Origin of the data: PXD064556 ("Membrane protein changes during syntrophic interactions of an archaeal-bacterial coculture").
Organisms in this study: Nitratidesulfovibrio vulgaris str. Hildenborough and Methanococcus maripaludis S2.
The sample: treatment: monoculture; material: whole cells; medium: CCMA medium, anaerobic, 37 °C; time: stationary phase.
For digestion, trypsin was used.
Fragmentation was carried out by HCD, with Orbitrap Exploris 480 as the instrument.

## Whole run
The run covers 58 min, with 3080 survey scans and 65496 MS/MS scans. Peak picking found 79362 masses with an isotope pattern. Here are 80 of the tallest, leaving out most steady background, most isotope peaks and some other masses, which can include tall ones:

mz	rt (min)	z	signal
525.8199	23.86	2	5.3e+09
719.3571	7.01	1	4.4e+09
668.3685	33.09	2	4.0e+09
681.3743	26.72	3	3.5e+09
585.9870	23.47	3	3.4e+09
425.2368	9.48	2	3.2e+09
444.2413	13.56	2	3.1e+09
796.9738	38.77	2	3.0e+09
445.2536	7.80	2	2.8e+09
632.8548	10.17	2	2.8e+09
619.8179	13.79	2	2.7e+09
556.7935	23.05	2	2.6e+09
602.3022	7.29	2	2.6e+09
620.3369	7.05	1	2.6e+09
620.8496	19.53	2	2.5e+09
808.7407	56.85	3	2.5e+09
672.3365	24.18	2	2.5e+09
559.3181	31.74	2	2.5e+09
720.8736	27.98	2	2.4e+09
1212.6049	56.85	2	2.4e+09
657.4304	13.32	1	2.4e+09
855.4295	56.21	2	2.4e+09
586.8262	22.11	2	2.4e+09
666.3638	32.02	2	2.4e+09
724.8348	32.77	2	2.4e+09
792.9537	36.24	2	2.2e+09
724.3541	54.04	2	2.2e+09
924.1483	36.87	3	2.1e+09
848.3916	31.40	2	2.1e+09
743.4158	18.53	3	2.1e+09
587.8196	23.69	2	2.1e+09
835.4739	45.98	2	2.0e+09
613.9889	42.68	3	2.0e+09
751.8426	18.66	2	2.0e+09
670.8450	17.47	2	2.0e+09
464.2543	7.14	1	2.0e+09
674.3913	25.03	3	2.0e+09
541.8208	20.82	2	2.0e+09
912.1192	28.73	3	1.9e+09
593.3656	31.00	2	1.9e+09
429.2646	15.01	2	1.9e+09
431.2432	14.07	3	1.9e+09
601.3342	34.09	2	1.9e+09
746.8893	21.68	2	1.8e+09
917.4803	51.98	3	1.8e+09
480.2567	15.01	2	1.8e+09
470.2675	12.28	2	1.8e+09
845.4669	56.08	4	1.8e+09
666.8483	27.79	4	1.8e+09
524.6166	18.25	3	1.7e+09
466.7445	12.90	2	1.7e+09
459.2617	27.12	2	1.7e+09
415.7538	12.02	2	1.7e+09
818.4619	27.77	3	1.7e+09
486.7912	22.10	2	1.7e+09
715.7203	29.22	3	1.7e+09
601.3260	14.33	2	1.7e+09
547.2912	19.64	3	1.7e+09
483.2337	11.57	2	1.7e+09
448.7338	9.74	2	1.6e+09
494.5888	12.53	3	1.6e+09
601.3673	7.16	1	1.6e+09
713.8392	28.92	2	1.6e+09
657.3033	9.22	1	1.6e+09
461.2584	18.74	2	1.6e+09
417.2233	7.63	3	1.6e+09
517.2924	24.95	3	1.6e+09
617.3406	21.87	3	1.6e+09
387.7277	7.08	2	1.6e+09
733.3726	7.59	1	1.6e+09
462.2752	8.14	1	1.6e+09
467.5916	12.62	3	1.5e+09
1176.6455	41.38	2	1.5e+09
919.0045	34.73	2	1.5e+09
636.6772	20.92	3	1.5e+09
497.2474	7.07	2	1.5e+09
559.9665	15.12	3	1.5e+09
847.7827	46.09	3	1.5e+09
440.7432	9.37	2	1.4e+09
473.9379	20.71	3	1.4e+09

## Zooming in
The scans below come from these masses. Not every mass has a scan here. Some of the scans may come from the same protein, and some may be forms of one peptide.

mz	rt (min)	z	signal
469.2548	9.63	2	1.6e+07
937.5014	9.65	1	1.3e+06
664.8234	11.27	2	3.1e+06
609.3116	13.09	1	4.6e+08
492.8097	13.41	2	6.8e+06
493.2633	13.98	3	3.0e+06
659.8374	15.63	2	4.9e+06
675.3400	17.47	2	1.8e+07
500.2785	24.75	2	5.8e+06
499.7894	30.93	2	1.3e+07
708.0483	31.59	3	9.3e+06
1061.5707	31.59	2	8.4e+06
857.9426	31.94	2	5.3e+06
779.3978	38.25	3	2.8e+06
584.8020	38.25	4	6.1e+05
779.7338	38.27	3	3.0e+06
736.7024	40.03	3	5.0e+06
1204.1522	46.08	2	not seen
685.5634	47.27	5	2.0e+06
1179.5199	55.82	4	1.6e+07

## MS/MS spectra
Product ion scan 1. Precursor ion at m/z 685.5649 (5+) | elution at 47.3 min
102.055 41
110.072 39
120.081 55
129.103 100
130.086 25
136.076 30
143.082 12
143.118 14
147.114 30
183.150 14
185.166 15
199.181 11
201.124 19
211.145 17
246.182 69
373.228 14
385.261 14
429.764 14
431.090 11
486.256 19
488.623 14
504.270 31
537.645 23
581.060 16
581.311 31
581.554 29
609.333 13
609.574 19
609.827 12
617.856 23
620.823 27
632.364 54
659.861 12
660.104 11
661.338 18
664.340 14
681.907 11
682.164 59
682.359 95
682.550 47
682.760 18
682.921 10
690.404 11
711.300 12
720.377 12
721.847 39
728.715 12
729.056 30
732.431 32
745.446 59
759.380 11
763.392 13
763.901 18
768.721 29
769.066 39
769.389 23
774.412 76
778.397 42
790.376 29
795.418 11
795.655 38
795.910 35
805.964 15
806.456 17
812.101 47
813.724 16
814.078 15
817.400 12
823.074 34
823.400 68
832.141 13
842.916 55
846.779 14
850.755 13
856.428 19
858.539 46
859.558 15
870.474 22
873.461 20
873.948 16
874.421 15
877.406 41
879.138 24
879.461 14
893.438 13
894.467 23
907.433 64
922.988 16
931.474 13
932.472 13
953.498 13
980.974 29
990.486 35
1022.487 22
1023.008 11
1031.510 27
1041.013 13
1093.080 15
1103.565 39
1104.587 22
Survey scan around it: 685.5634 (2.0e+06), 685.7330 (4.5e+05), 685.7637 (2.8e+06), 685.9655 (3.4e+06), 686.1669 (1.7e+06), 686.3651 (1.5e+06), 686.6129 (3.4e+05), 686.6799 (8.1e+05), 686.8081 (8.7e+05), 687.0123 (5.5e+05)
Peptide call: IRDEFESILHSDLEEFTKNYVLLKEEVK
Probability correct: 99%
Could also be: none
Source protein: Polyferredoxin (ehaP, Q6LX89)
Fragment matches: y1-H2O (129.10), y19^3 (774.41), y2 (246.18), b15^2 (907.43), prec-NH3^5 (682.16), y6 (745.45), b14^2 (842.92), immonium F (120.08), y5 (632.36), y20^3 (812.10), y7 (858.54), b13^2 (778.40), b7 (877.41), immonium E (102.06), immonium H (110.07), b12^2 (721.85), b9 (1103.57), b8 (990.49), b20^3 (823.07), y12^2 (732.43), y4 (504.27), y1 (147.11), immonium Y (136.08), y18^3 M+1 (729.06), b16^2 (980.97), b19^3 (768.72), b6 (790.38), b17^2 (1031.51), b10^2 (620.82), y1-NH3 (130.09), b13-H2O^2 (769.39), y10^2 (617.86), y13^3 (537.65), y14^2 (870.47), b17-H2O^2 (1022.49), y4-H2O (486.26), internal-SI (201.12), b5 (661.34), y13^2 (805.96), y7^2 (429.76), y6^2 (373.23), b11^2 (664.34), y12^3 (488.62), b23^3 (931.47), y10-NH3^2 (609.33), y18^3 (728.72), y11^2 (681.91)

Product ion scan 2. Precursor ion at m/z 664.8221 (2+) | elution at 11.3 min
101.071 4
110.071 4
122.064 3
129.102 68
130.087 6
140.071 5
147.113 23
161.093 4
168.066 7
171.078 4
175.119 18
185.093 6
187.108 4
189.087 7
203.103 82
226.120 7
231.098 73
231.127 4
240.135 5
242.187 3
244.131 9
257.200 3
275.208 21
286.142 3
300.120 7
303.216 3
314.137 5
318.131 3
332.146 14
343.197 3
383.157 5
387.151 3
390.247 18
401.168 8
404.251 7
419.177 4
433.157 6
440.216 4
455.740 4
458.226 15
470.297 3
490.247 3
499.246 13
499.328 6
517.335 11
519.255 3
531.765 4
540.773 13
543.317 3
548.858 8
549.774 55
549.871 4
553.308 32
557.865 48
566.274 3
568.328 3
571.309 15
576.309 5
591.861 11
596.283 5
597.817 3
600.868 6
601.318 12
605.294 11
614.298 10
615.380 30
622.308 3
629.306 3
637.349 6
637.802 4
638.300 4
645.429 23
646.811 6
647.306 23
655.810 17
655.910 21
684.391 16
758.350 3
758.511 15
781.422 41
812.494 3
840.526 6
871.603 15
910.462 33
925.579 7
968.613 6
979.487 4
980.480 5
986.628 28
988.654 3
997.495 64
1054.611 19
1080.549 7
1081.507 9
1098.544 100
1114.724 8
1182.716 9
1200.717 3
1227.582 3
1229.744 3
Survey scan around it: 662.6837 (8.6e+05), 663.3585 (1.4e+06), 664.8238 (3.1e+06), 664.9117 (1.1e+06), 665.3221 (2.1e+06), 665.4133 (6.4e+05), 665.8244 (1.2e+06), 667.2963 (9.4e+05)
Peptide call: TETSEDLYSKR
Probability correct: 99%
Could also be: none
Source protein: Polyferredoxin (ehaP, Q6LX89)
Fragment matches: y9 (1098.54), a2 (203.10), b2 (231.10), y8 (997.50), y9^2 (549.77), y6 (781.42), y7 (910.46), y4 (553.31), y1 (175.12), y3 (390.25), prec-H2O^2 (655.81), b3 (332.15), y9-H2O^2 (540.77), y8^2 (499.25), y10-H2O^2 (605.29), y10^2 (614.30), y9-NH3 (1081.51), b4-H2O (401.17), internal-TS (189.09), internal-ETS-H2O (300.12), internal-TSED (433.16), b3-H2O (314.14), y8-NH3 (980.48), b4 (419.18), internal-TS-H2O (171.08), internal-TS-CO (161.09), y8-H2O (979.49), y7^2 (455.74), y10 (1227.58), internal-ETS (318.13), y2 (303.22), y8-H2O^2 (490.25)
Likely co-fragmented peptide: VDKDLIKIEKK, 2+, precursor 664.91. Ions: y1 (147.11), y2 (275.21), b3 (343.20), y3 (404.25), b4 (458.23), y4 (517.34), b5 (571.31), y5 (645.43), b6 (684.39), y6 (758.51), b7 (812.49), y7 (871.60), b8 (925.58), y8 (986.63), b9 (1054.61), y9 (1114.72), b10 (1182.72), y10 (1229.74)

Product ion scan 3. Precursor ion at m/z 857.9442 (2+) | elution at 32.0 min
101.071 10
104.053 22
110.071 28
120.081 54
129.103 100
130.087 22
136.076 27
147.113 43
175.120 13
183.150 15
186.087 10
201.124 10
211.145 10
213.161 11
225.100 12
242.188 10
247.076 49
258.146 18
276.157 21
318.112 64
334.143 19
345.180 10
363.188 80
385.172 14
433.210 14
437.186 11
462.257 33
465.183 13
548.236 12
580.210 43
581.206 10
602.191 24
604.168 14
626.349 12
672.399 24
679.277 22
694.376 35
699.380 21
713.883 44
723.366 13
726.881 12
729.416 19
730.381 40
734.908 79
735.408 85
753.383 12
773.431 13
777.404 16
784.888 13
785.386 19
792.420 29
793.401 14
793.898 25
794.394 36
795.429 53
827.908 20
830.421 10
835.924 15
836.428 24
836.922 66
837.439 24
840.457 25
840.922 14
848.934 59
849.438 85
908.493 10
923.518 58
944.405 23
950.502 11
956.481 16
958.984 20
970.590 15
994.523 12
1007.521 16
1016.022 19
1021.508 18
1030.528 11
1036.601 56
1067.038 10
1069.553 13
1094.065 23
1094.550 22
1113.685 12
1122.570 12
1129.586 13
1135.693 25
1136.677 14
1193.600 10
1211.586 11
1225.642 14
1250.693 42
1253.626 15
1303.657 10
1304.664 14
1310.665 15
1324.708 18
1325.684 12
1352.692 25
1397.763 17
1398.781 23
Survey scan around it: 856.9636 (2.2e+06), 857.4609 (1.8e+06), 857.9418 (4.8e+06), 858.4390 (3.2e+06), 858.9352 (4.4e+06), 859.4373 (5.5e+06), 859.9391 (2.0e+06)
Peptide call: KWFMRFTNAK(ac)SEK
Probability correct: 80%
Could also be: anything else (20%)
Source protein: Polyferredoxin (ehaP, Q6LX89), if the peptide is right
Fragment matches: y1-H2O (129.10), prec-NH3^2 (849.44), y3 (363.19), prec-H2O^2 (848.93), immonium F (120.08), y1 (147.11), y12^2 M+1 (794.39), b3 (462.26), b10 (1352.69), y12^2 (793.90), y1-NH3 (130.09), immonium M (104.05), y2 (276.16), y12-NH3^2 (785.39), a10 (1324.71), y2-H2O (258.15), y10 (1253.63), b12^2 (784.89), y9 (1122.57), y3-H2O (345.18)

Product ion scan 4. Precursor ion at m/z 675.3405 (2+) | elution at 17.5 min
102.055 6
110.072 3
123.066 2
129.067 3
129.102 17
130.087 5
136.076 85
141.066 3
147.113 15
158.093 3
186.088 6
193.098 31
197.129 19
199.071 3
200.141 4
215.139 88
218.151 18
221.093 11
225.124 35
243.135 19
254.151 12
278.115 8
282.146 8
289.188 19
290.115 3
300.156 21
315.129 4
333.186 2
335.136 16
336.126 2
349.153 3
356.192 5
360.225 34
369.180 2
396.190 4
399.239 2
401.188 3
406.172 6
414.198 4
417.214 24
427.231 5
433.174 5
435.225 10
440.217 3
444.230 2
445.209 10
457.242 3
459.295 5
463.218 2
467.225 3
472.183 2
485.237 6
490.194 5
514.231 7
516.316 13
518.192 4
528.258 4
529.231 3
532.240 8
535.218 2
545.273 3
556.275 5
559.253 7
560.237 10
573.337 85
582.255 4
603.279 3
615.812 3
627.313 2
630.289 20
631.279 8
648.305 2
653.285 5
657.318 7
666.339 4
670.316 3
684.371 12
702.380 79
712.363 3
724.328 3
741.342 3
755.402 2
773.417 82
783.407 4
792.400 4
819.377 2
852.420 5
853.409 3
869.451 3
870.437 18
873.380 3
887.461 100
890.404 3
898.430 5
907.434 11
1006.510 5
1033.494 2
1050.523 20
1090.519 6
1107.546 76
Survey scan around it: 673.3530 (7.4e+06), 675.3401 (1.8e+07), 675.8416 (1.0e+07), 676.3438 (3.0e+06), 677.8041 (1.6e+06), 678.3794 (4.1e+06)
Peptide call: ELGYNAEGGVAAAK
Probability correct: 99%
Could also be: none
Source protein: Aspartate aminotransferase (aspC, Q6M080)
Fragment matches: y10 (887.46), a2 (215.14), immonium Y (136.08), y7 (573.34), y9 (773.42), y8 (702.38), y12 (1107.55), b2-H2O (225.12), y4 (360.23), internal-GY-CO (193.10), b3 (300.16), b6-H2O (630.29), y11 (1050.52), y3 (289.19), b2 (243.14), y2 (218.15), y10-NH3 (870.44), y1-H2O (129.10), internal-GYN (335.14), y1 (147.11), y6 (516.32), y8-H2O (684.37), internal-GY (221.09), y10-H2O^2 (435.23), b4-H2O (445.21), b5-NH3 (560.24), internal-YN (278.12), b6-NH3 (631.28), b3-H2O (282.15), b5-H2O (559.25), internal-GYNA (406.17), a1 (102.06), internal-NA (186.09), y12-NH3 (1090.52), y1-NH3 (130.09), y5 (459.30), internal-NAE (315.13), y2-H2O (200.14), prec-H2O^2 (666.34), y12-H2O^2 (545.27), b9-H2O (873.38), internal-NA-CO (158.09), internal-YNA (349.15), y10-H2O (869.45), b4 (463.22), y10^2 (444.23), y11-NH3 (1033.49), b6 (648.31), y9-H2O (755.40)

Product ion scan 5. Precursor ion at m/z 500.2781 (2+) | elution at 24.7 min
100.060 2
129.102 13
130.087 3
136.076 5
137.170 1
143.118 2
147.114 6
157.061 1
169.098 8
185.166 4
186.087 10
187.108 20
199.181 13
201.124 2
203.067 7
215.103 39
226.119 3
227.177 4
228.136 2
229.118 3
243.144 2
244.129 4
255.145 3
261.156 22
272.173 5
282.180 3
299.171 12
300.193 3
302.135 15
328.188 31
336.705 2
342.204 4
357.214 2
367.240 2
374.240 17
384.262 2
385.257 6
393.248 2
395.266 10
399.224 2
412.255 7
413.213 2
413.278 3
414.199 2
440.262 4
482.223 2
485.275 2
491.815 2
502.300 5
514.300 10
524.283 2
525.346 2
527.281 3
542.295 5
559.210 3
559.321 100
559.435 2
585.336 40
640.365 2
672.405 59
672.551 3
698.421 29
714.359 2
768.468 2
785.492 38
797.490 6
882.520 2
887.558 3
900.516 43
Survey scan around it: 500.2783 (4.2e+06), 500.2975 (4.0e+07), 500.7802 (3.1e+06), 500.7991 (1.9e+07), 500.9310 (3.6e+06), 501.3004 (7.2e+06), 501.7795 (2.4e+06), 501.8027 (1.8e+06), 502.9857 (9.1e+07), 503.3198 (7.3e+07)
Peptide call: SDVIAEIPR
Probability correct: 99%
Could also be: none
Source protein: Polyferredoxin (ehaP, Q6LX89)
Fragment matches: y5 (585.34), y6 (698.42), b3 (302.14), y4 (514.30), b2 (203.07), y3 (385.26), y7 (797.49), y2 (272.17), y2-NH3 (255.15)
Likely co-fragmented peptide: VDLIGQINK, 2+, precursor 500.30. Ions: y1 (147.11), b2 (215.10), y2 (261.16), b3 (328.19), y3 (374.24), y4 (502.30), y5 (559.32), y6 (672.41), y7 (785.49), y8 (900.52)

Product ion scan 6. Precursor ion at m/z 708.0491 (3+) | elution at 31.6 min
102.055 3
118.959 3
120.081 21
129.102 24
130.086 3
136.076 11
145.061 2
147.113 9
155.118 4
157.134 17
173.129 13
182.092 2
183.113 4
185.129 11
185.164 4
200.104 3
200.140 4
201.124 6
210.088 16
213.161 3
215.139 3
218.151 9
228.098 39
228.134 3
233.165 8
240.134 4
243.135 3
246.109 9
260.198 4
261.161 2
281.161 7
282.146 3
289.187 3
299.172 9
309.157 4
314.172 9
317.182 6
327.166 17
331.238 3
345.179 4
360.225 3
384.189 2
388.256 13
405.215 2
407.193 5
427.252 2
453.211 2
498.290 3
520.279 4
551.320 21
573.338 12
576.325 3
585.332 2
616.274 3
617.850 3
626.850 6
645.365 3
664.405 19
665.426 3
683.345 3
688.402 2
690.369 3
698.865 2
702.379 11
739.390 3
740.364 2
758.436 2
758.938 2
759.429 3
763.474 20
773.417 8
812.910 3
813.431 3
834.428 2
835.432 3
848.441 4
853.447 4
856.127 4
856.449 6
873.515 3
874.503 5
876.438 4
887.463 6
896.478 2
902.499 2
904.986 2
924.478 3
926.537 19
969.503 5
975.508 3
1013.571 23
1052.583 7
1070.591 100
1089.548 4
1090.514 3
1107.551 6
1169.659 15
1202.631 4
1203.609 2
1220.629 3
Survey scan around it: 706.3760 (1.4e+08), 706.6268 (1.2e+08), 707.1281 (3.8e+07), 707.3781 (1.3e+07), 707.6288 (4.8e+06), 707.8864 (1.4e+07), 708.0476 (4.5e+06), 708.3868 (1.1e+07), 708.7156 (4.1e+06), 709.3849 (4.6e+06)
Compared with scan 4, the neutral mass is about 772.46 Da heavier. Shared peaks include scan 4's y2, y3, y4, y7, y8, y9, y10 and y12.
Peptide call: AIELAFKELGYNAEGGVAAAK
Probability correct: 99%
Could also be: none
Source protein: Aspartate aminotransferase (aspC, Q6M080)
Fragment matches: y1-H2O (129.10), immonium F (120.08), a2 (157.13), y7 (573.34), b2 (185.13), y8 (702.38), immonium Y (136.08), y2 (218.15), internal-GVAA (299.17), y1 (147.11), b3 (314.17), y9 (773.42), y2-NH3 (201.12), y10 (887.46), y12 (1107.55), a8 (874.50), y19^2 (969.50), y2-H2O (200.14), y17^2 (848.44), y15^2 (739.39), y12-NH3 (1090.51), y4 (360.23), internal-GVA (228.13), b5 (498.29), y1-NH3 (130.09), b6 (645.37), immonium E (102.06), y13 (1220.63), y3 (289.19), b8 (902.50), y18^2 (904.99), internal-FKE (405.22), b4 (427.25), y18-NH3^2 (896.48), y13-NH3 (1203.61)

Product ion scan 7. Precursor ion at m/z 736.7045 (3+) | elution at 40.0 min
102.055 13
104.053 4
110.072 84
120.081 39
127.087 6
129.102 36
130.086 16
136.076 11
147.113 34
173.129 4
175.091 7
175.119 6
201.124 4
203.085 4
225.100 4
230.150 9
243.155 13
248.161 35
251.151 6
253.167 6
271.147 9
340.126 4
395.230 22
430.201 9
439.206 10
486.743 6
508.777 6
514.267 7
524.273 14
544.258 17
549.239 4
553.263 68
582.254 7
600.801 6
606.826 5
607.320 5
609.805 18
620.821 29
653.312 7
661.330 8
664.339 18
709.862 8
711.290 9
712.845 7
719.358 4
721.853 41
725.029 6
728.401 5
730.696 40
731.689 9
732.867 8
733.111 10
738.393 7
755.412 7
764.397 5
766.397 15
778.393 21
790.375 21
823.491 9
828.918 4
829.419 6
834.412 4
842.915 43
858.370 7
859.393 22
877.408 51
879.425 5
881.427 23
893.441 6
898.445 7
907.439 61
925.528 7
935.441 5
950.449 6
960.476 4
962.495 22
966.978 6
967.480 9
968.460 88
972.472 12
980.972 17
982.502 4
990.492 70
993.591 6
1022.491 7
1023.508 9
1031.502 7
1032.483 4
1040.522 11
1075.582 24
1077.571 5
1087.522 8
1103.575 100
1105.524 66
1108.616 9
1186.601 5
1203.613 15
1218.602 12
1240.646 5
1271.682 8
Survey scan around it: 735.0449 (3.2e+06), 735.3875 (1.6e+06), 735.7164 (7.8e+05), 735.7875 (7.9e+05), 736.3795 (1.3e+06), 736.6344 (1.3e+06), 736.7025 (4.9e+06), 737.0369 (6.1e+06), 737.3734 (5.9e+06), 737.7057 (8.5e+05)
Against scan 1, this peptide measures about 1215.70 Da lighter. The peaks in common include scan 1's b11^2, b12^2, b13^2, b14^2, b15^2, b16^2, b17^2 and y1.
Peptide call: IRDEFESILHSDLEEFTK
Probability correct: 99%
Could also be: none
Source protein: Polyferredoxin (ehaP, Q6LX89)
Fragment matches: b9 (1103.58), y8 (968.46), immonium H (110.07), b8 (990.49), y9^2 (553.26), y9 (1105.52), b15^2 (907.44), b7 (877.41), b14^2 (842.92), b12^2 (721.85), prec-H2O^3 (730.70), immonium F (120.08), y1-H2O (129.10), y2 (248.16), y1 (147.11), b10^2 (620.82), a9 (1075.58), y7 (881.43), y3 (395.23), a8 (962.50), b7-H2O (859.39), b13^2 (778.39), b6 (790.38), y10^2 (609.81), b11^2 (664.34), b16^2 (980.97), y9-H2O^2 (544.26), y1-NH3 (130.09), y6 (766.40), y4 (524.27), immonium E (102.06), y10 (1218.60), b7^2 (439.21), y2-H2O (230.15), b7-H2O^2 (430.20), y12^2 (709.86), b5 (661.33), b17-H2O^2 (1022.49), y5 (653.31), b4 (514.27), b17^2 (1031.50), b12-H2O^2 (712.85), y8-H2O (950.45), b8-H2O^2 (486.74), b2-NH3 (253.17), internal-LH (251.15), b2-NH3^2 (127.09), y10-H2O^2 (600.80), b10 (1240.65), internal-SI-CO (173.13), internal-HSD (340.13), internal-HS (225.10), internal-SI (201.12)

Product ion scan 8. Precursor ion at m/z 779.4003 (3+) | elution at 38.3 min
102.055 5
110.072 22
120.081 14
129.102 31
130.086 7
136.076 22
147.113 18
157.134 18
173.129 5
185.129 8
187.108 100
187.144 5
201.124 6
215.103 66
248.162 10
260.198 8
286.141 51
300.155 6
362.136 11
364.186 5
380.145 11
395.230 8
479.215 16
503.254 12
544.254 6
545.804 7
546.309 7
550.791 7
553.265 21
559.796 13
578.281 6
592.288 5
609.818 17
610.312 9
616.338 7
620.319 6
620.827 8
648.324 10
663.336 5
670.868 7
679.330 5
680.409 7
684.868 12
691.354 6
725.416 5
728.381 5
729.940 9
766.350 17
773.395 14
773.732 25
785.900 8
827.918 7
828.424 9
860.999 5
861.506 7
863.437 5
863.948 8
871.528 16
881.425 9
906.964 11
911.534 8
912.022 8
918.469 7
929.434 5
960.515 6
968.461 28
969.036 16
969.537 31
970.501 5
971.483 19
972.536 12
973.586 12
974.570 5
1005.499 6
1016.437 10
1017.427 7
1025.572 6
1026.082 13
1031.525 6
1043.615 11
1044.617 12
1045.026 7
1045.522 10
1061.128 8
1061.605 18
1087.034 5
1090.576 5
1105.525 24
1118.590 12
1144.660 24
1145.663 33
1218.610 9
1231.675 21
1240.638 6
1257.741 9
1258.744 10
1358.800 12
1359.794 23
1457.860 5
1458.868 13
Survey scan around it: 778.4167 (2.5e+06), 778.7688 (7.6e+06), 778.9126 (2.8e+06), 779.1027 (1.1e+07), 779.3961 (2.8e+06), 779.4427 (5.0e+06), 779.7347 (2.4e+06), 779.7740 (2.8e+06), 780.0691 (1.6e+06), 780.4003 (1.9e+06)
Relative to scan 7, the neutral mass is about 128.09 Da heavier. Recurring here: scan 7's y1, y2, y3, y7, y8, y9, y9^2 and y10. Shifted by that mass, divided by the ion's charge: scan 7's b6 to 918.47 (b7 here), b7 to 1005.50 (b8 here), b7^2 to 503.25 (b8^2 here), b8 to 1118.59 (b9 here), b9 to 1231.68 (b10 here).
Peptide call: KIRDEFESILHSDLEEFTK
Probability correct: 99%
Could also be: none
Source protein: Polyferredoxin (ehaP, Q6LX89)
Fragment matches: y1-H2O (129.10), y8 (968.46), prec-NH3^3 (773.73), y9 (1105.53), immonium H (110.07), b10 (1231.68), y9^2 (553.27), b16^2 (971.48), y1 (147.11), immonium F (120.08), prec-H2O^3 (773.40), b9^2 (559.80), b11^2 (684.87), b9 (1118.59), b8^2 (503.25), b15^2 (906.96), y2 (248.16), b17^2 M+1 (1045.52), y10 (1218.61), y7 (881.43), b13^2 (785.90), y3 (395.23), b9-H2O^2 (550.79), b10^2 (616.34), b17^2 (1045.03), b7 (918.47), y1-NH3 (130.09), b8 (1005.50), y9-H2O^2 (544.25), immonium E (102.06), b12^2 (728.38), b18-NH3^2 (1087.03)
Likely co-fragmented peptide: DVAIDTYVVTITATPSKVAELK, 3+, precursor 778.77. Ions: b2 (215.10), y2 (260.20), b3 (286.14), y8 (871.53), y10 (1043.62), y11 (1144.66), y12 (1257.74), y13 (1358.80), y14 (1457.86)

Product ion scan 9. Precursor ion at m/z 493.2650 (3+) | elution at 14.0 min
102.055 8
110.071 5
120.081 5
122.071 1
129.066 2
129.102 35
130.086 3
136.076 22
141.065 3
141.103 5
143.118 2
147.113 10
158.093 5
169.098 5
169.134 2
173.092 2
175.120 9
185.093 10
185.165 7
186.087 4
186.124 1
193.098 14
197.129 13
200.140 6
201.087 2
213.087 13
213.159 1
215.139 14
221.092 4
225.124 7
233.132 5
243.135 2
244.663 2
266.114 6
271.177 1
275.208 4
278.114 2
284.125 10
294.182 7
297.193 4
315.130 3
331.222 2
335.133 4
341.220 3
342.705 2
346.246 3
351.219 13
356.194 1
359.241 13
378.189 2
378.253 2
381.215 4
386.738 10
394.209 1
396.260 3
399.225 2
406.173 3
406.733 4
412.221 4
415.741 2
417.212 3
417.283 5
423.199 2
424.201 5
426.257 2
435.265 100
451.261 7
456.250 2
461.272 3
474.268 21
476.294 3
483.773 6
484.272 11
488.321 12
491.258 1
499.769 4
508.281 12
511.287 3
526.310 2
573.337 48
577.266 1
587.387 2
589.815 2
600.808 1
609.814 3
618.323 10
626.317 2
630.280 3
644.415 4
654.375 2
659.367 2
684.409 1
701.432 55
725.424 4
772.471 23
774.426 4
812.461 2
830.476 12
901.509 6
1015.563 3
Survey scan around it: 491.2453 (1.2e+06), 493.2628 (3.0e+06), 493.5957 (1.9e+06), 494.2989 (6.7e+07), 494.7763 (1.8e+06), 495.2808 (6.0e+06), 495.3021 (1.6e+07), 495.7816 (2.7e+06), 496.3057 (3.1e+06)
Compared with scan 4, the neutral mass is about 128.11 Da heavier. The peaks in common include that scan's b2 and y1. Shifted by that mass: scan 4's y4 to 488.32 (y5 here), y5 to 587.39 (y6 here), y6 to 644.42 (y7 here), y7 to 701.43 (y8 here), y8 to 830.48 (y9 here).
Peptide call: ELGYNAEGGVAAAKK
Probability correct: 90%
Could also be: none
Source protein: Aspartate aminotransferase (aspC, Q6M080)
Fragment matches: y8 (701.43), y1-H2O (129.10), immonium Y (136.08), a2 (215.14), y8^2 (351.22), y9 (830.48), y5 (488.32), y11^2 (508.28), y13^2 (618.32), y1 (147.11), a1 (102.06), y10^2 (451.26), b2-H2O (225.12), y10 (901.51), y4 (417.28), y7 (644.42), y11-NH3^2 (499.77), y9-H2O^2 (406.73), y2 (275.21), y3 (346.25), internal-NAE (315.13), y1-NH3 (130.09), y13-NH3^2 (609.81), b6-H2O (630.28), internal-GYNA (406.17), y11 (1015.56), y8-NH3^2 (342.71), y9^2 (415.74), y9-H2O (812.46), y5^2 (244.66), y6 (587.39), y12^2 (589.82), b2 (243.14), b5 (577.27), y8-NH3 (684.41), internal-AAK (271.18)

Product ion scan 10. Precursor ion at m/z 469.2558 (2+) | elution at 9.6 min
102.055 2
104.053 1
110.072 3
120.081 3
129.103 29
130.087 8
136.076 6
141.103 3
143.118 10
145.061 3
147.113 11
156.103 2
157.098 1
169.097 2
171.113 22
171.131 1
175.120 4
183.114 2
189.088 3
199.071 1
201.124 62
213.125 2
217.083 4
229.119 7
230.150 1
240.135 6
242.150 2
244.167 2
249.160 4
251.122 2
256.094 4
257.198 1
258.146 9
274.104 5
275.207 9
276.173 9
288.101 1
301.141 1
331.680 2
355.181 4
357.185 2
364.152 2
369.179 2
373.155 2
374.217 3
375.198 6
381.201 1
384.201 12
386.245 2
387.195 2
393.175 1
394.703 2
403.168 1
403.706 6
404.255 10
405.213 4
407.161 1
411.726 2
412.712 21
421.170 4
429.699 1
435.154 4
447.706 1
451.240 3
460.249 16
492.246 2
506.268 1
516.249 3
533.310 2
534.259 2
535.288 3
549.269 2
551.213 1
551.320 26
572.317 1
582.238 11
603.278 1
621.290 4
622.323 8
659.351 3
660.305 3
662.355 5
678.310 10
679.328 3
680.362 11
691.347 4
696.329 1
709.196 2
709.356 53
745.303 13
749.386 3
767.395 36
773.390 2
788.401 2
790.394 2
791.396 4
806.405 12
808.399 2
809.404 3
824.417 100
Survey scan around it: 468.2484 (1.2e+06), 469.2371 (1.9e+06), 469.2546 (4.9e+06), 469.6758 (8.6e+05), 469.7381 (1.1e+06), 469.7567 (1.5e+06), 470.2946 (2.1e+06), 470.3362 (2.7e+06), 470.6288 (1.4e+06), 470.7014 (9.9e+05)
Peptide call: LGSEFKEK
Probability correct: 99%
Could also be: none
Source protein: Polyferredoxin (ehaP, Q6LX89)
Fragment matches: y7 (824.42), y6 (767.40), y1-H2O (129.10), y4 (551.32), b2 (171.11), y7^2 (412.71), prec-H2O^2 (460.25), y7-H2O (806.41), y6^2 (384.20), y5 (680.36), y1 (147.11), y3 (404.26), a2 (143.12), internal-FK (276.17), b3 (258.15), y1-NH3 (130.09), b3-H2O (240.14), y7-H2O^2 (403.71), y6-H2O^2 (375.20), b6 (662.36), internal-GSE (274.10), internal-EFK (405.21), internal-GSEF (421.17), internal-SE (217.08), internal-GSE-H2O (256.09), b7 (791.40), immonium F (120.08), internal-GS (145.06), y6-H2O (749.39), b5-H2O (516.25), internal-SE-CO (189.09), b5 (534.26), y3-H2O (386.25), b6^2 (331.68), internal-SEF (364.15), b4-H2O (369.18), b7-H2O (773.39), b7-H2O^2 (387.20), y4-H2O (533.31), immonium E (102.06), internal-SEFK (492.25), internal-SE-H2O (199.07), a3 (230.15)

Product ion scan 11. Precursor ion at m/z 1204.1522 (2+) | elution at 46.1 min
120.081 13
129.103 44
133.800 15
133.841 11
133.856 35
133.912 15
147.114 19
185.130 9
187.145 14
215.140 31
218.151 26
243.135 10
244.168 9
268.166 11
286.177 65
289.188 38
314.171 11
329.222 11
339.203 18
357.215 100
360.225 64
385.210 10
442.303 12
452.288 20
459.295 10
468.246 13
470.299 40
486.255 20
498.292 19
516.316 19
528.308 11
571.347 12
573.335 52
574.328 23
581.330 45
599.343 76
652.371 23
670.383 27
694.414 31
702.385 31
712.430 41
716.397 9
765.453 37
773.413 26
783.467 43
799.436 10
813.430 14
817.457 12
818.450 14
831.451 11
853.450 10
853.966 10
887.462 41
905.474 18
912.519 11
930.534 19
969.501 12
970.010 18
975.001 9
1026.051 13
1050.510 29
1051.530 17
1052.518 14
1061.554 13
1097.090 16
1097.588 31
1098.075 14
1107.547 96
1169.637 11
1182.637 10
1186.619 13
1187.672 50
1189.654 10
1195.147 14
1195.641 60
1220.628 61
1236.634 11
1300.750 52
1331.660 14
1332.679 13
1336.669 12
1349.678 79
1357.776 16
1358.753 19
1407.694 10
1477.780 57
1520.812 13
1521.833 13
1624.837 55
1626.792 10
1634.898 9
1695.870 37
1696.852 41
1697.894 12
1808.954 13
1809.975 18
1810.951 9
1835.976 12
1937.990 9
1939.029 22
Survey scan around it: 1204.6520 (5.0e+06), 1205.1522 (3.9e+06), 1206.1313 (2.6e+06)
Relative to scan 6, the neutral mass is about 285.16 Da heavier. Shared peaks include scan 6's y4, y7, y8, y9, y10, y12, y13 and y19^2. Moved by the same mass: scan 6's b2 to 470.30 (b5 here), b3 to 599.34 (b6 here), b4 to 712.43 (b7 here), b5 to 783.47 (b8 here), b6 to 930.53 (b9 here).
Peptide call: TLAAIELAFKELGYNAEGGVAAAK
Probability correct: 99%
Could also be: none
Source protein: Aspartate aminotransferase (aspC, Q6M080)
Fragment matches: b4 (357.22), y12 (1107.55), y14 (1349.68), b6 (599.34), b3 (286.18), y4 (360.23), y13 (1220.63), prec-NH3^2 (1195.64), y15 (1477.78), y16 (1624.84), b12 (1300.75), y7 (573.34), b11 (1187.67), b6-H2O (581.33), y1-H2O (129.10), b8 (783.47), b7 (712.43), y10 (887.46), b5 (470.30), y3 (289.19), y17 (1695.87), b8-H2O (765.45), y22^2 M+1 (1097.59), b7-H2O (694.41), y8 (702.39), b2 (215.14), y11 (1050.51), b13-H2O^2 (670.38), y2 (218.15), y9 (773.41), b5-H2O (452.29), b9 (930.53), y6 (516.32), y1 (147.11), y19^2 M+1 (970.01), b4-H2O (339.20), b21-NH3^2 (1051.53), y22^2 (1097.09), b13 (1357.78), prec-H2O^2 (1195.15), a2 (187.15), y14-H2O (1331.66), y21^2 (1061.55), immonium F (120.08), b14 (1520.81), y20^2 (1026.05), y18 (1808.95), y19^2 (969.50), a5 (442.30), a6 (571.35), a4 (329.22), b9-H2O (912.52), b11-H2O (1169.64), internal-AIE (314.17), b3-H2O (268.17), y5 (459.30), internal-IE (243.14), b16^2 (853.45), internal-AAIE (385.21), y19 (1937.99), b19^2 (975.00), internal-LA (185.13), b15 (1634.90)

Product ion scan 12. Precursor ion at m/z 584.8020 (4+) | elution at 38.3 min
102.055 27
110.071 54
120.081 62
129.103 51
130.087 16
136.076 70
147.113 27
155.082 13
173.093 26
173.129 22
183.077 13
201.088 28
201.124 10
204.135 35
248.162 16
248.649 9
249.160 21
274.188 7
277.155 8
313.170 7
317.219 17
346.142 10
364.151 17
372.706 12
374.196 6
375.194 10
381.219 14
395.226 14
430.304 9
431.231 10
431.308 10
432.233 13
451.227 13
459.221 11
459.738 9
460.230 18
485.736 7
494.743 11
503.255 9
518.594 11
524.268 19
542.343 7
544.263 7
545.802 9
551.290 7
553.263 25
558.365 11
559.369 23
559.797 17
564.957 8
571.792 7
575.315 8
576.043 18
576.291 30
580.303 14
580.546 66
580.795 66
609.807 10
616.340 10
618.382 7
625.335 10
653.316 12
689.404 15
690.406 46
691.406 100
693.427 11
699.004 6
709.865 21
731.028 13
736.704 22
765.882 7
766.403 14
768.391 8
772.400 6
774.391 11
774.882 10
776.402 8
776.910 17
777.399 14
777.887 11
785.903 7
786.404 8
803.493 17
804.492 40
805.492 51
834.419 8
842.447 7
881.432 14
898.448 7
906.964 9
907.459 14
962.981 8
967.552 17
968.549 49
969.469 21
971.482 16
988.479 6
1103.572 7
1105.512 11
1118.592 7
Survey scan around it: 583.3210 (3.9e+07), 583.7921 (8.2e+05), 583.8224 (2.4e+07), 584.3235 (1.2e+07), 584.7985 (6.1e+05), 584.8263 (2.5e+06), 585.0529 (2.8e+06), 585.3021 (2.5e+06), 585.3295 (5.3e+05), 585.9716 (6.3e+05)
Same neutral mass as scan 8, in a different charge state and at about the same time. The peaks in common include scan 8's b15^2, b16^2, y1, y2, y3, y7, y9 and y9^2.
Peptide call: KIRDEFESILHSDLEEFTK
Probability correct: 99%
Could also be: none
Source protein: Polyferredoxin (ehaP, Q6LX89)
Fragment matches: prec-NH3^4 (580.55), prec-NH3^4 M+1 (580.80), immonium F (120.08), immonium H (110.07), y1-H2O (129.10), immonium E (102.06), y1 (147.11), y9^2 (553.26), y18^3 (736.70), y12^2 (709.87), y4 (524.27), b9^2 (559.80), y2 (248.16), y1-NH3 (130.09), b16^2 (971.48), y6 (766.40), b15^2 M+1 (907.46), y7 (881.43), prec-H2O^4 (580.30), y3 (395.23), b7-NH3^2 (451.23), y5 (653.32), y9 (1105.51), y13^2 (774.39), b8-NH3^2 (494.74), b5-NH3 (625.34), y6-NH3^2 (375.19), b10^2 (616.34), y10^2 (609.81), b4-NH3^2 (248.65), b15^2 (906.96), b8^2 (503.26), b7^2 (459.74), b13^2 M+1 (786.40), b16-NH3^2 (962.98), b14^2 (842.45), b5-NH3^2 (313.17), y9-H2O^2 (544.26), b13^2 (785.90), b9 (1118.59), y13-NH3^2 (765.88), b9-NH3^2 (551.29), b15-NH3^2 (898.45), b8-NH3 (988.48), b6-NH3 (772.40), y17^3 (699.00)
Likely co-fragmented peptide: EAYIMQILGK, 2+, precursor 583.32. Ions: b2 (201.09), y2 (204.14), y3 (317.22), b3 (364.15), y4 (430.30), y5 (558.37), y6 (689.40)

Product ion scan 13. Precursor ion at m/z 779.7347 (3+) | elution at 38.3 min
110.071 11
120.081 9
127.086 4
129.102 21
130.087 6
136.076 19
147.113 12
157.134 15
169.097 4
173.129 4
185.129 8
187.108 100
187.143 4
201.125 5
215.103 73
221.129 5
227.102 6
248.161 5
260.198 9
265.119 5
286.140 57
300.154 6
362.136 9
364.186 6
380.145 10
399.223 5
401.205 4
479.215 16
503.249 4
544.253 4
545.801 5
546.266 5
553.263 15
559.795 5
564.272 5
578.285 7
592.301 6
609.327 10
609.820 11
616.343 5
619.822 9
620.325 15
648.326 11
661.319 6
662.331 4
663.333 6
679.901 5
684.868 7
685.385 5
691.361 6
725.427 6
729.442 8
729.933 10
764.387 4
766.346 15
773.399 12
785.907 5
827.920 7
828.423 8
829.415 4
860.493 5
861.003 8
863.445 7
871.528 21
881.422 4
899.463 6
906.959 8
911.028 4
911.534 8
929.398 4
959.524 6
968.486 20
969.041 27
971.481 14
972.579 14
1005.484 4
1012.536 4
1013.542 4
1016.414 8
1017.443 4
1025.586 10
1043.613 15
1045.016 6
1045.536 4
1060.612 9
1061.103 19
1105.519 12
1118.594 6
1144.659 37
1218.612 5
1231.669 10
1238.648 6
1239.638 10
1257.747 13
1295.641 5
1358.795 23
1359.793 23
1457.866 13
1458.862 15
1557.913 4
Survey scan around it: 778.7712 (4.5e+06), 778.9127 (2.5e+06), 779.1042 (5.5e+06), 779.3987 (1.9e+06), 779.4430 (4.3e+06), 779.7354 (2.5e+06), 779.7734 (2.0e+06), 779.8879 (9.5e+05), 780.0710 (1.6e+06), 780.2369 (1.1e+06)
Peptide call: KIRDEFESILHSDLEEFTK picked at isotope +1
Probability correct: 99%
Could also be: none
Source protein: Polyferredoxin (ehaP, Q6LX89)
Fragment matches: y1-H2O (129.10), y9^2 (553.26), b16^2 (971.48), y9 (1105.52), prec-H2O^3 (773.40), y1 (147.11), immonium H (110.07), b10 (1231.67), immonium F (120.08), b15^2 (906.96), b11^2 (684.87), b17^2 (1045.02), y1-NH3 (130.09), b9 (1118.59), b9^2 (559.80), y2 (248.16), b10^2 (616.34), b13^2 (785.91), y10 (1218.61), b8^2 (503.25), y9-H2O^2 (544.25), y7 (881.42)

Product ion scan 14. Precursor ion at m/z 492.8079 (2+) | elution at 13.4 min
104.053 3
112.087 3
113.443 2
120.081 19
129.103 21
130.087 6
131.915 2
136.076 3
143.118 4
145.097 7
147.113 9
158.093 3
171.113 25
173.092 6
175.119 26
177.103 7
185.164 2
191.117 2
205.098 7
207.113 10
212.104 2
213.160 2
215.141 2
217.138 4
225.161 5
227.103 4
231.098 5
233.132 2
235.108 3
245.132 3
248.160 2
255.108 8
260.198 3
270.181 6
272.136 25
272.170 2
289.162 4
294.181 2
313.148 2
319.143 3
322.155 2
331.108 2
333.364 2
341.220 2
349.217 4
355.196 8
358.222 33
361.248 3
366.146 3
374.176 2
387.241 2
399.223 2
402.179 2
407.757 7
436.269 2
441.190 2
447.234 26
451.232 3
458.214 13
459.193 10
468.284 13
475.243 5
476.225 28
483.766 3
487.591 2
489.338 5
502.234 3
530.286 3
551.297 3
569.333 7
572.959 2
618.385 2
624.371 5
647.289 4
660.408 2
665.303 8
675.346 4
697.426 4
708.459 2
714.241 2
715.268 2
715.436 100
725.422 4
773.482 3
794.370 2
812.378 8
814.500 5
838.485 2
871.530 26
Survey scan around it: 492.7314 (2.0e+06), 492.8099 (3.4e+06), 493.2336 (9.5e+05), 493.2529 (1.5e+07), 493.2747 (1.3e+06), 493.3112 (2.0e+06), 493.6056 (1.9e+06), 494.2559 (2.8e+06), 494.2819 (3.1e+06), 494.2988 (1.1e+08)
Peptide call: IGVPEKITK
Probability correct: 99%
Could also be: none
Source protein: Polyferredoxin (ehaP, Q6LX89)
Fragment matches: y6 (715.44), y6^2 (358.22), y8 (871.53), b2 (171.11), y1-H2O (129.10), internal-PEKI (468.28), y1 (147.11), internal-PEK (355.20), internal-PEKIT (569.33), y7^2 (407.76), y1-NH3 (130.09), b3 (270.18), y4 (489.34), y7 (814.50), b6 (624.37), b4-H2O (349.22), a2 (143.12), y6-H2O (697.43), y3 (361.25), y8^2 (436.27), y2 (248.16), y5 (618.39)

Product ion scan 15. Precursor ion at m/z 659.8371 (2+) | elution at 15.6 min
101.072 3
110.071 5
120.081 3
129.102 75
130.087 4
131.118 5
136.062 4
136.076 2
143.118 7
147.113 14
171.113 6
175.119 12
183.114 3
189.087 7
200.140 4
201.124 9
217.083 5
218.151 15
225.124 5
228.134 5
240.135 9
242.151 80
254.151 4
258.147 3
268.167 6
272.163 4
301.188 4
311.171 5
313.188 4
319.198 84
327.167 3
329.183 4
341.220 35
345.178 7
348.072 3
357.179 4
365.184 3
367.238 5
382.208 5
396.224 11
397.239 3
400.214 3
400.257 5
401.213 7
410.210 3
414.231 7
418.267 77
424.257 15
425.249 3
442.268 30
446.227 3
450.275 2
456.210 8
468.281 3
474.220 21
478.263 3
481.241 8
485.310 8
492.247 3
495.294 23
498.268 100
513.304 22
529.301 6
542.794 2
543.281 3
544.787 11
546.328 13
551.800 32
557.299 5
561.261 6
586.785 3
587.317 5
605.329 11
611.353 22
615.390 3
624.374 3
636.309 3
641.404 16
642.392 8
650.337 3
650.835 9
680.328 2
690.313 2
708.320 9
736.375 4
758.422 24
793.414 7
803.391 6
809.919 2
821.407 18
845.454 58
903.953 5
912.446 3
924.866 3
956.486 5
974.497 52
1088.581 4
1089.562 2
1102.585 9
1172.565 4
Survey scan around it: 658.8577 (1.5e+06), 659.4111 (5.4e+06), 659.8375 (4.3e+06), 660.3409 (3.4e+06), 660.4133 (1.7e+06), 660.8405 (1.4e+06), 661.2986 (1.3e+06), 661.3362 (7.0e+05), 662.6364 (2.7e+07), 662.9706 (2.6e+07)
Peptide call: SEKESFIPPER
Probability correct: 99%
Could also be: none
Source protein: Polyferredoxin (ehaP, Q6LX89)
Fragment matches: y4 (498.27), y7 (845.45), y8 (974.50), y9^2 (551.80), y6 (758.42), y5 (611.35), b4 (474.22), b7 (821.41), y1 (175.12), y9 (1102.59), prec-H2O^2 (650.84), b6 (708.32), b4-H2O (456.21), y4-NH3 (481.24), a2 (189.09), b3 (345.18), y3 (401.21), a7 (793.41), b7-H2O (803.39), b2 (217.08), y8-H2O (956.49), y9-NH3^2 (543.28), b3-H2O (327.17), immonium F (120.08), internal-KESF (492.25), a4 (446.23), a6 (680.33), b6-H2O (690.31), y9-H2O^2 (542.79)

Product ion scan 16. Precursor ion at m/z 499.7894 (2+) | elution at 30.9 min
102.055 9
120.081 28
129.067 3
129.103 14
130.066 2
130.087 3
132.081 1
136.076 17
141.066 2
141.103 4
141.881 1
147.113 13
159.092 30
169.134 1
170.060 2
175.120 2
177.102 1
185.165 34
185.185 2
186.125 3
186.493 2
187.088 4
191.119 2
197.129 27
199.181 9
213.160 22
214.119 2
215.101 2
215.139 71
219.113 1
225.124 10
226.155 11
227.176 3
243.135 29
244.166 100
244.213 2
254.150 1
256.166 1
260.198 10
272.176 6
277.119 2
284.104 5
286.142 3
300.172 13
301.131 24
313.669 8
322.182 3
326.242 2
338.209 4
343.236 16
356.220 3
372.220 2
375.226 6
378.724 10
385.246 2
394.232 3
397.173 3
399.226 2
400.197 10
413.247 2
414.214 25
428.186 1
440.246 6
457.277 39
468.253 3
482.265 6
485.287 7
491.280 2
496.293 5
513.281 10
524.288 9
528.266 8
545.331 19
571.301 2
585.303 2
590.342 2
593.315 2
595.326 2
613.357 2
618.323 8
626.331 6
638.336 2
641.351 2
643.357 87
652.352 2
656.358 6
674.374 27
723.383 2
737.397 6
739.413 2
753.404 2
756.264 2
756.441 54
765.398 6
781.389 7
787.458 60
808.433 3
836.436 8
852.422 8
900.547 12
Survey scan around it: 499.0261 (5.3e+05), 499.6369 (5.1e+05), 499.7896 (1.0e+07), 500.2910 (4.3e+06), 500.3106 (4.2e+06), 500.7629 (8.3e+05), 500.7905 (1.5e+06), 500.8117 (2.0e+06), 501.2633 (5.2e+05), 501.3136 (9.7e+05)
Peptide call: ELLWNVPK
Probability correct: 99%
Could also be: none
Source protein: Polyferredoxin (ehaP, Q6LX89)
Fragment matches: y2 (244.17), y5 (643.36), a2 (215.14), y6 (756.44), y4 (457.28), immonium W (159.09), b2 (243.14), internal-VP (197.13), internal-LWN (414.21), internal-WN (301.13), y3 (343.24), y1-H2O (129.10), y1 (147.11), internal-LW (300.17), y2-H2O (226.16), internal-LWNV (513.28), b2-H2O (225.12), y6^2 (378.72), internal-WNV (400.20), internal-LL-CO (199.18), a1 (102.06), b4-H2O (524.29), y5-NH3^2 (313.67), y5-NH3 (626.33), b6-H2O (737.40), internal-LW-CO (272.18), b3-H2O (338.21), y1-NH3 (130.09), internal-LL (227.18), internal-NV-CO (186.13), b3 (356.22), y5^2 (322.18), b5-H2O (638.34), y6-NH3 (739.41), internal-NV (214.12), internal-VP-CO (169.13)
Likely co-fragmented peptide: VLIEGIDLK, 2+, precursor 500.31. Ions: b2 (213.16), y2 (260.20), b3 (326.24), y3 (375.23), y5 (545.33), y6 (674.37), y7 (787.46), y8 (900.55)

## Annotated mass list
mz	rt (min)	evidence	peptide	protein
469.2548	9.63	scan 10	LGSEFKEK	ehaP
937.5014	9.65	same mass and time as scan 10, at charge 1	LGSEFKEK	ehaP
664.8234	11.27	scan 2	TETSEDLYSKR	ehaP
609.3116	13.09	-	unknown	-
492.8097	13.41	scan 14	IGVPEKITK	ehaP
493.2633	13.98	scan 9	ELGYNAEGGVAAAKK	aspC
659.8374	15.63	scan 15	SEKESFIPPER	ehaP
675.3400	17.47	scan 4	ELGYNAEGGVAAAK	aspC
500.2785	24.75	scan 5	SDVIAEIPR	ehaP
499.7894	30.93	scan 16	ELLWNVPK	ehaP
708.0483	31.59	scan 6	AIELAFKELGYNAEGGVAAAK	aspC
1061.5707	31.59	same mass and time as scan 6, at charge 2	AIELAFKELGYNAEGGVAAAK	aspC
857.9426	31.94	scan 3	KWFMRFTNAK(ac)SEK (uncertain)	ehaP, if the peptide is right
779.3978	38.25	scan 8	KIRDEFESILHSDLEEFTK	ehaP
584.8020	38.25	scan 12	KIRDEFESILHSDLEEFTK	ehaP
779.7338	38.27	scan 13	KIRDEFESILHSDLEEFTK picked at isotope +1	ehaP
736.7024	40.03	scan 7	IRDEFESILHSDLEEFTK	ehaP
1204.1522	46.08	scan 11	TLAAIELAFKELGYNAEGGVAAAK	aspC
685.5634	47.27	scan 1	IRDEFESILHSDLEEFTKNYVLLKEEVK	ehaP
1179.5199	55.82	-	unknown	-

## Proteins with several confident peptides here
- Scans 1, 2, 5, 7, 8, 10, 12, 13, 14, 15 and 16: 9 peptides of Polyferredoxin (ehaP, Q6LX89). These scans cover residues 25-35, 110-117, 199-215, 262-270 and 335-374 of its 393 residues. Scan 3 may belong here too.
- Scans 4, 6, 9 and 11: 4 peptides of Aspartate aminotransferase (aspC, Q6M080). These scans cover residues 354-378 of its 382 residues.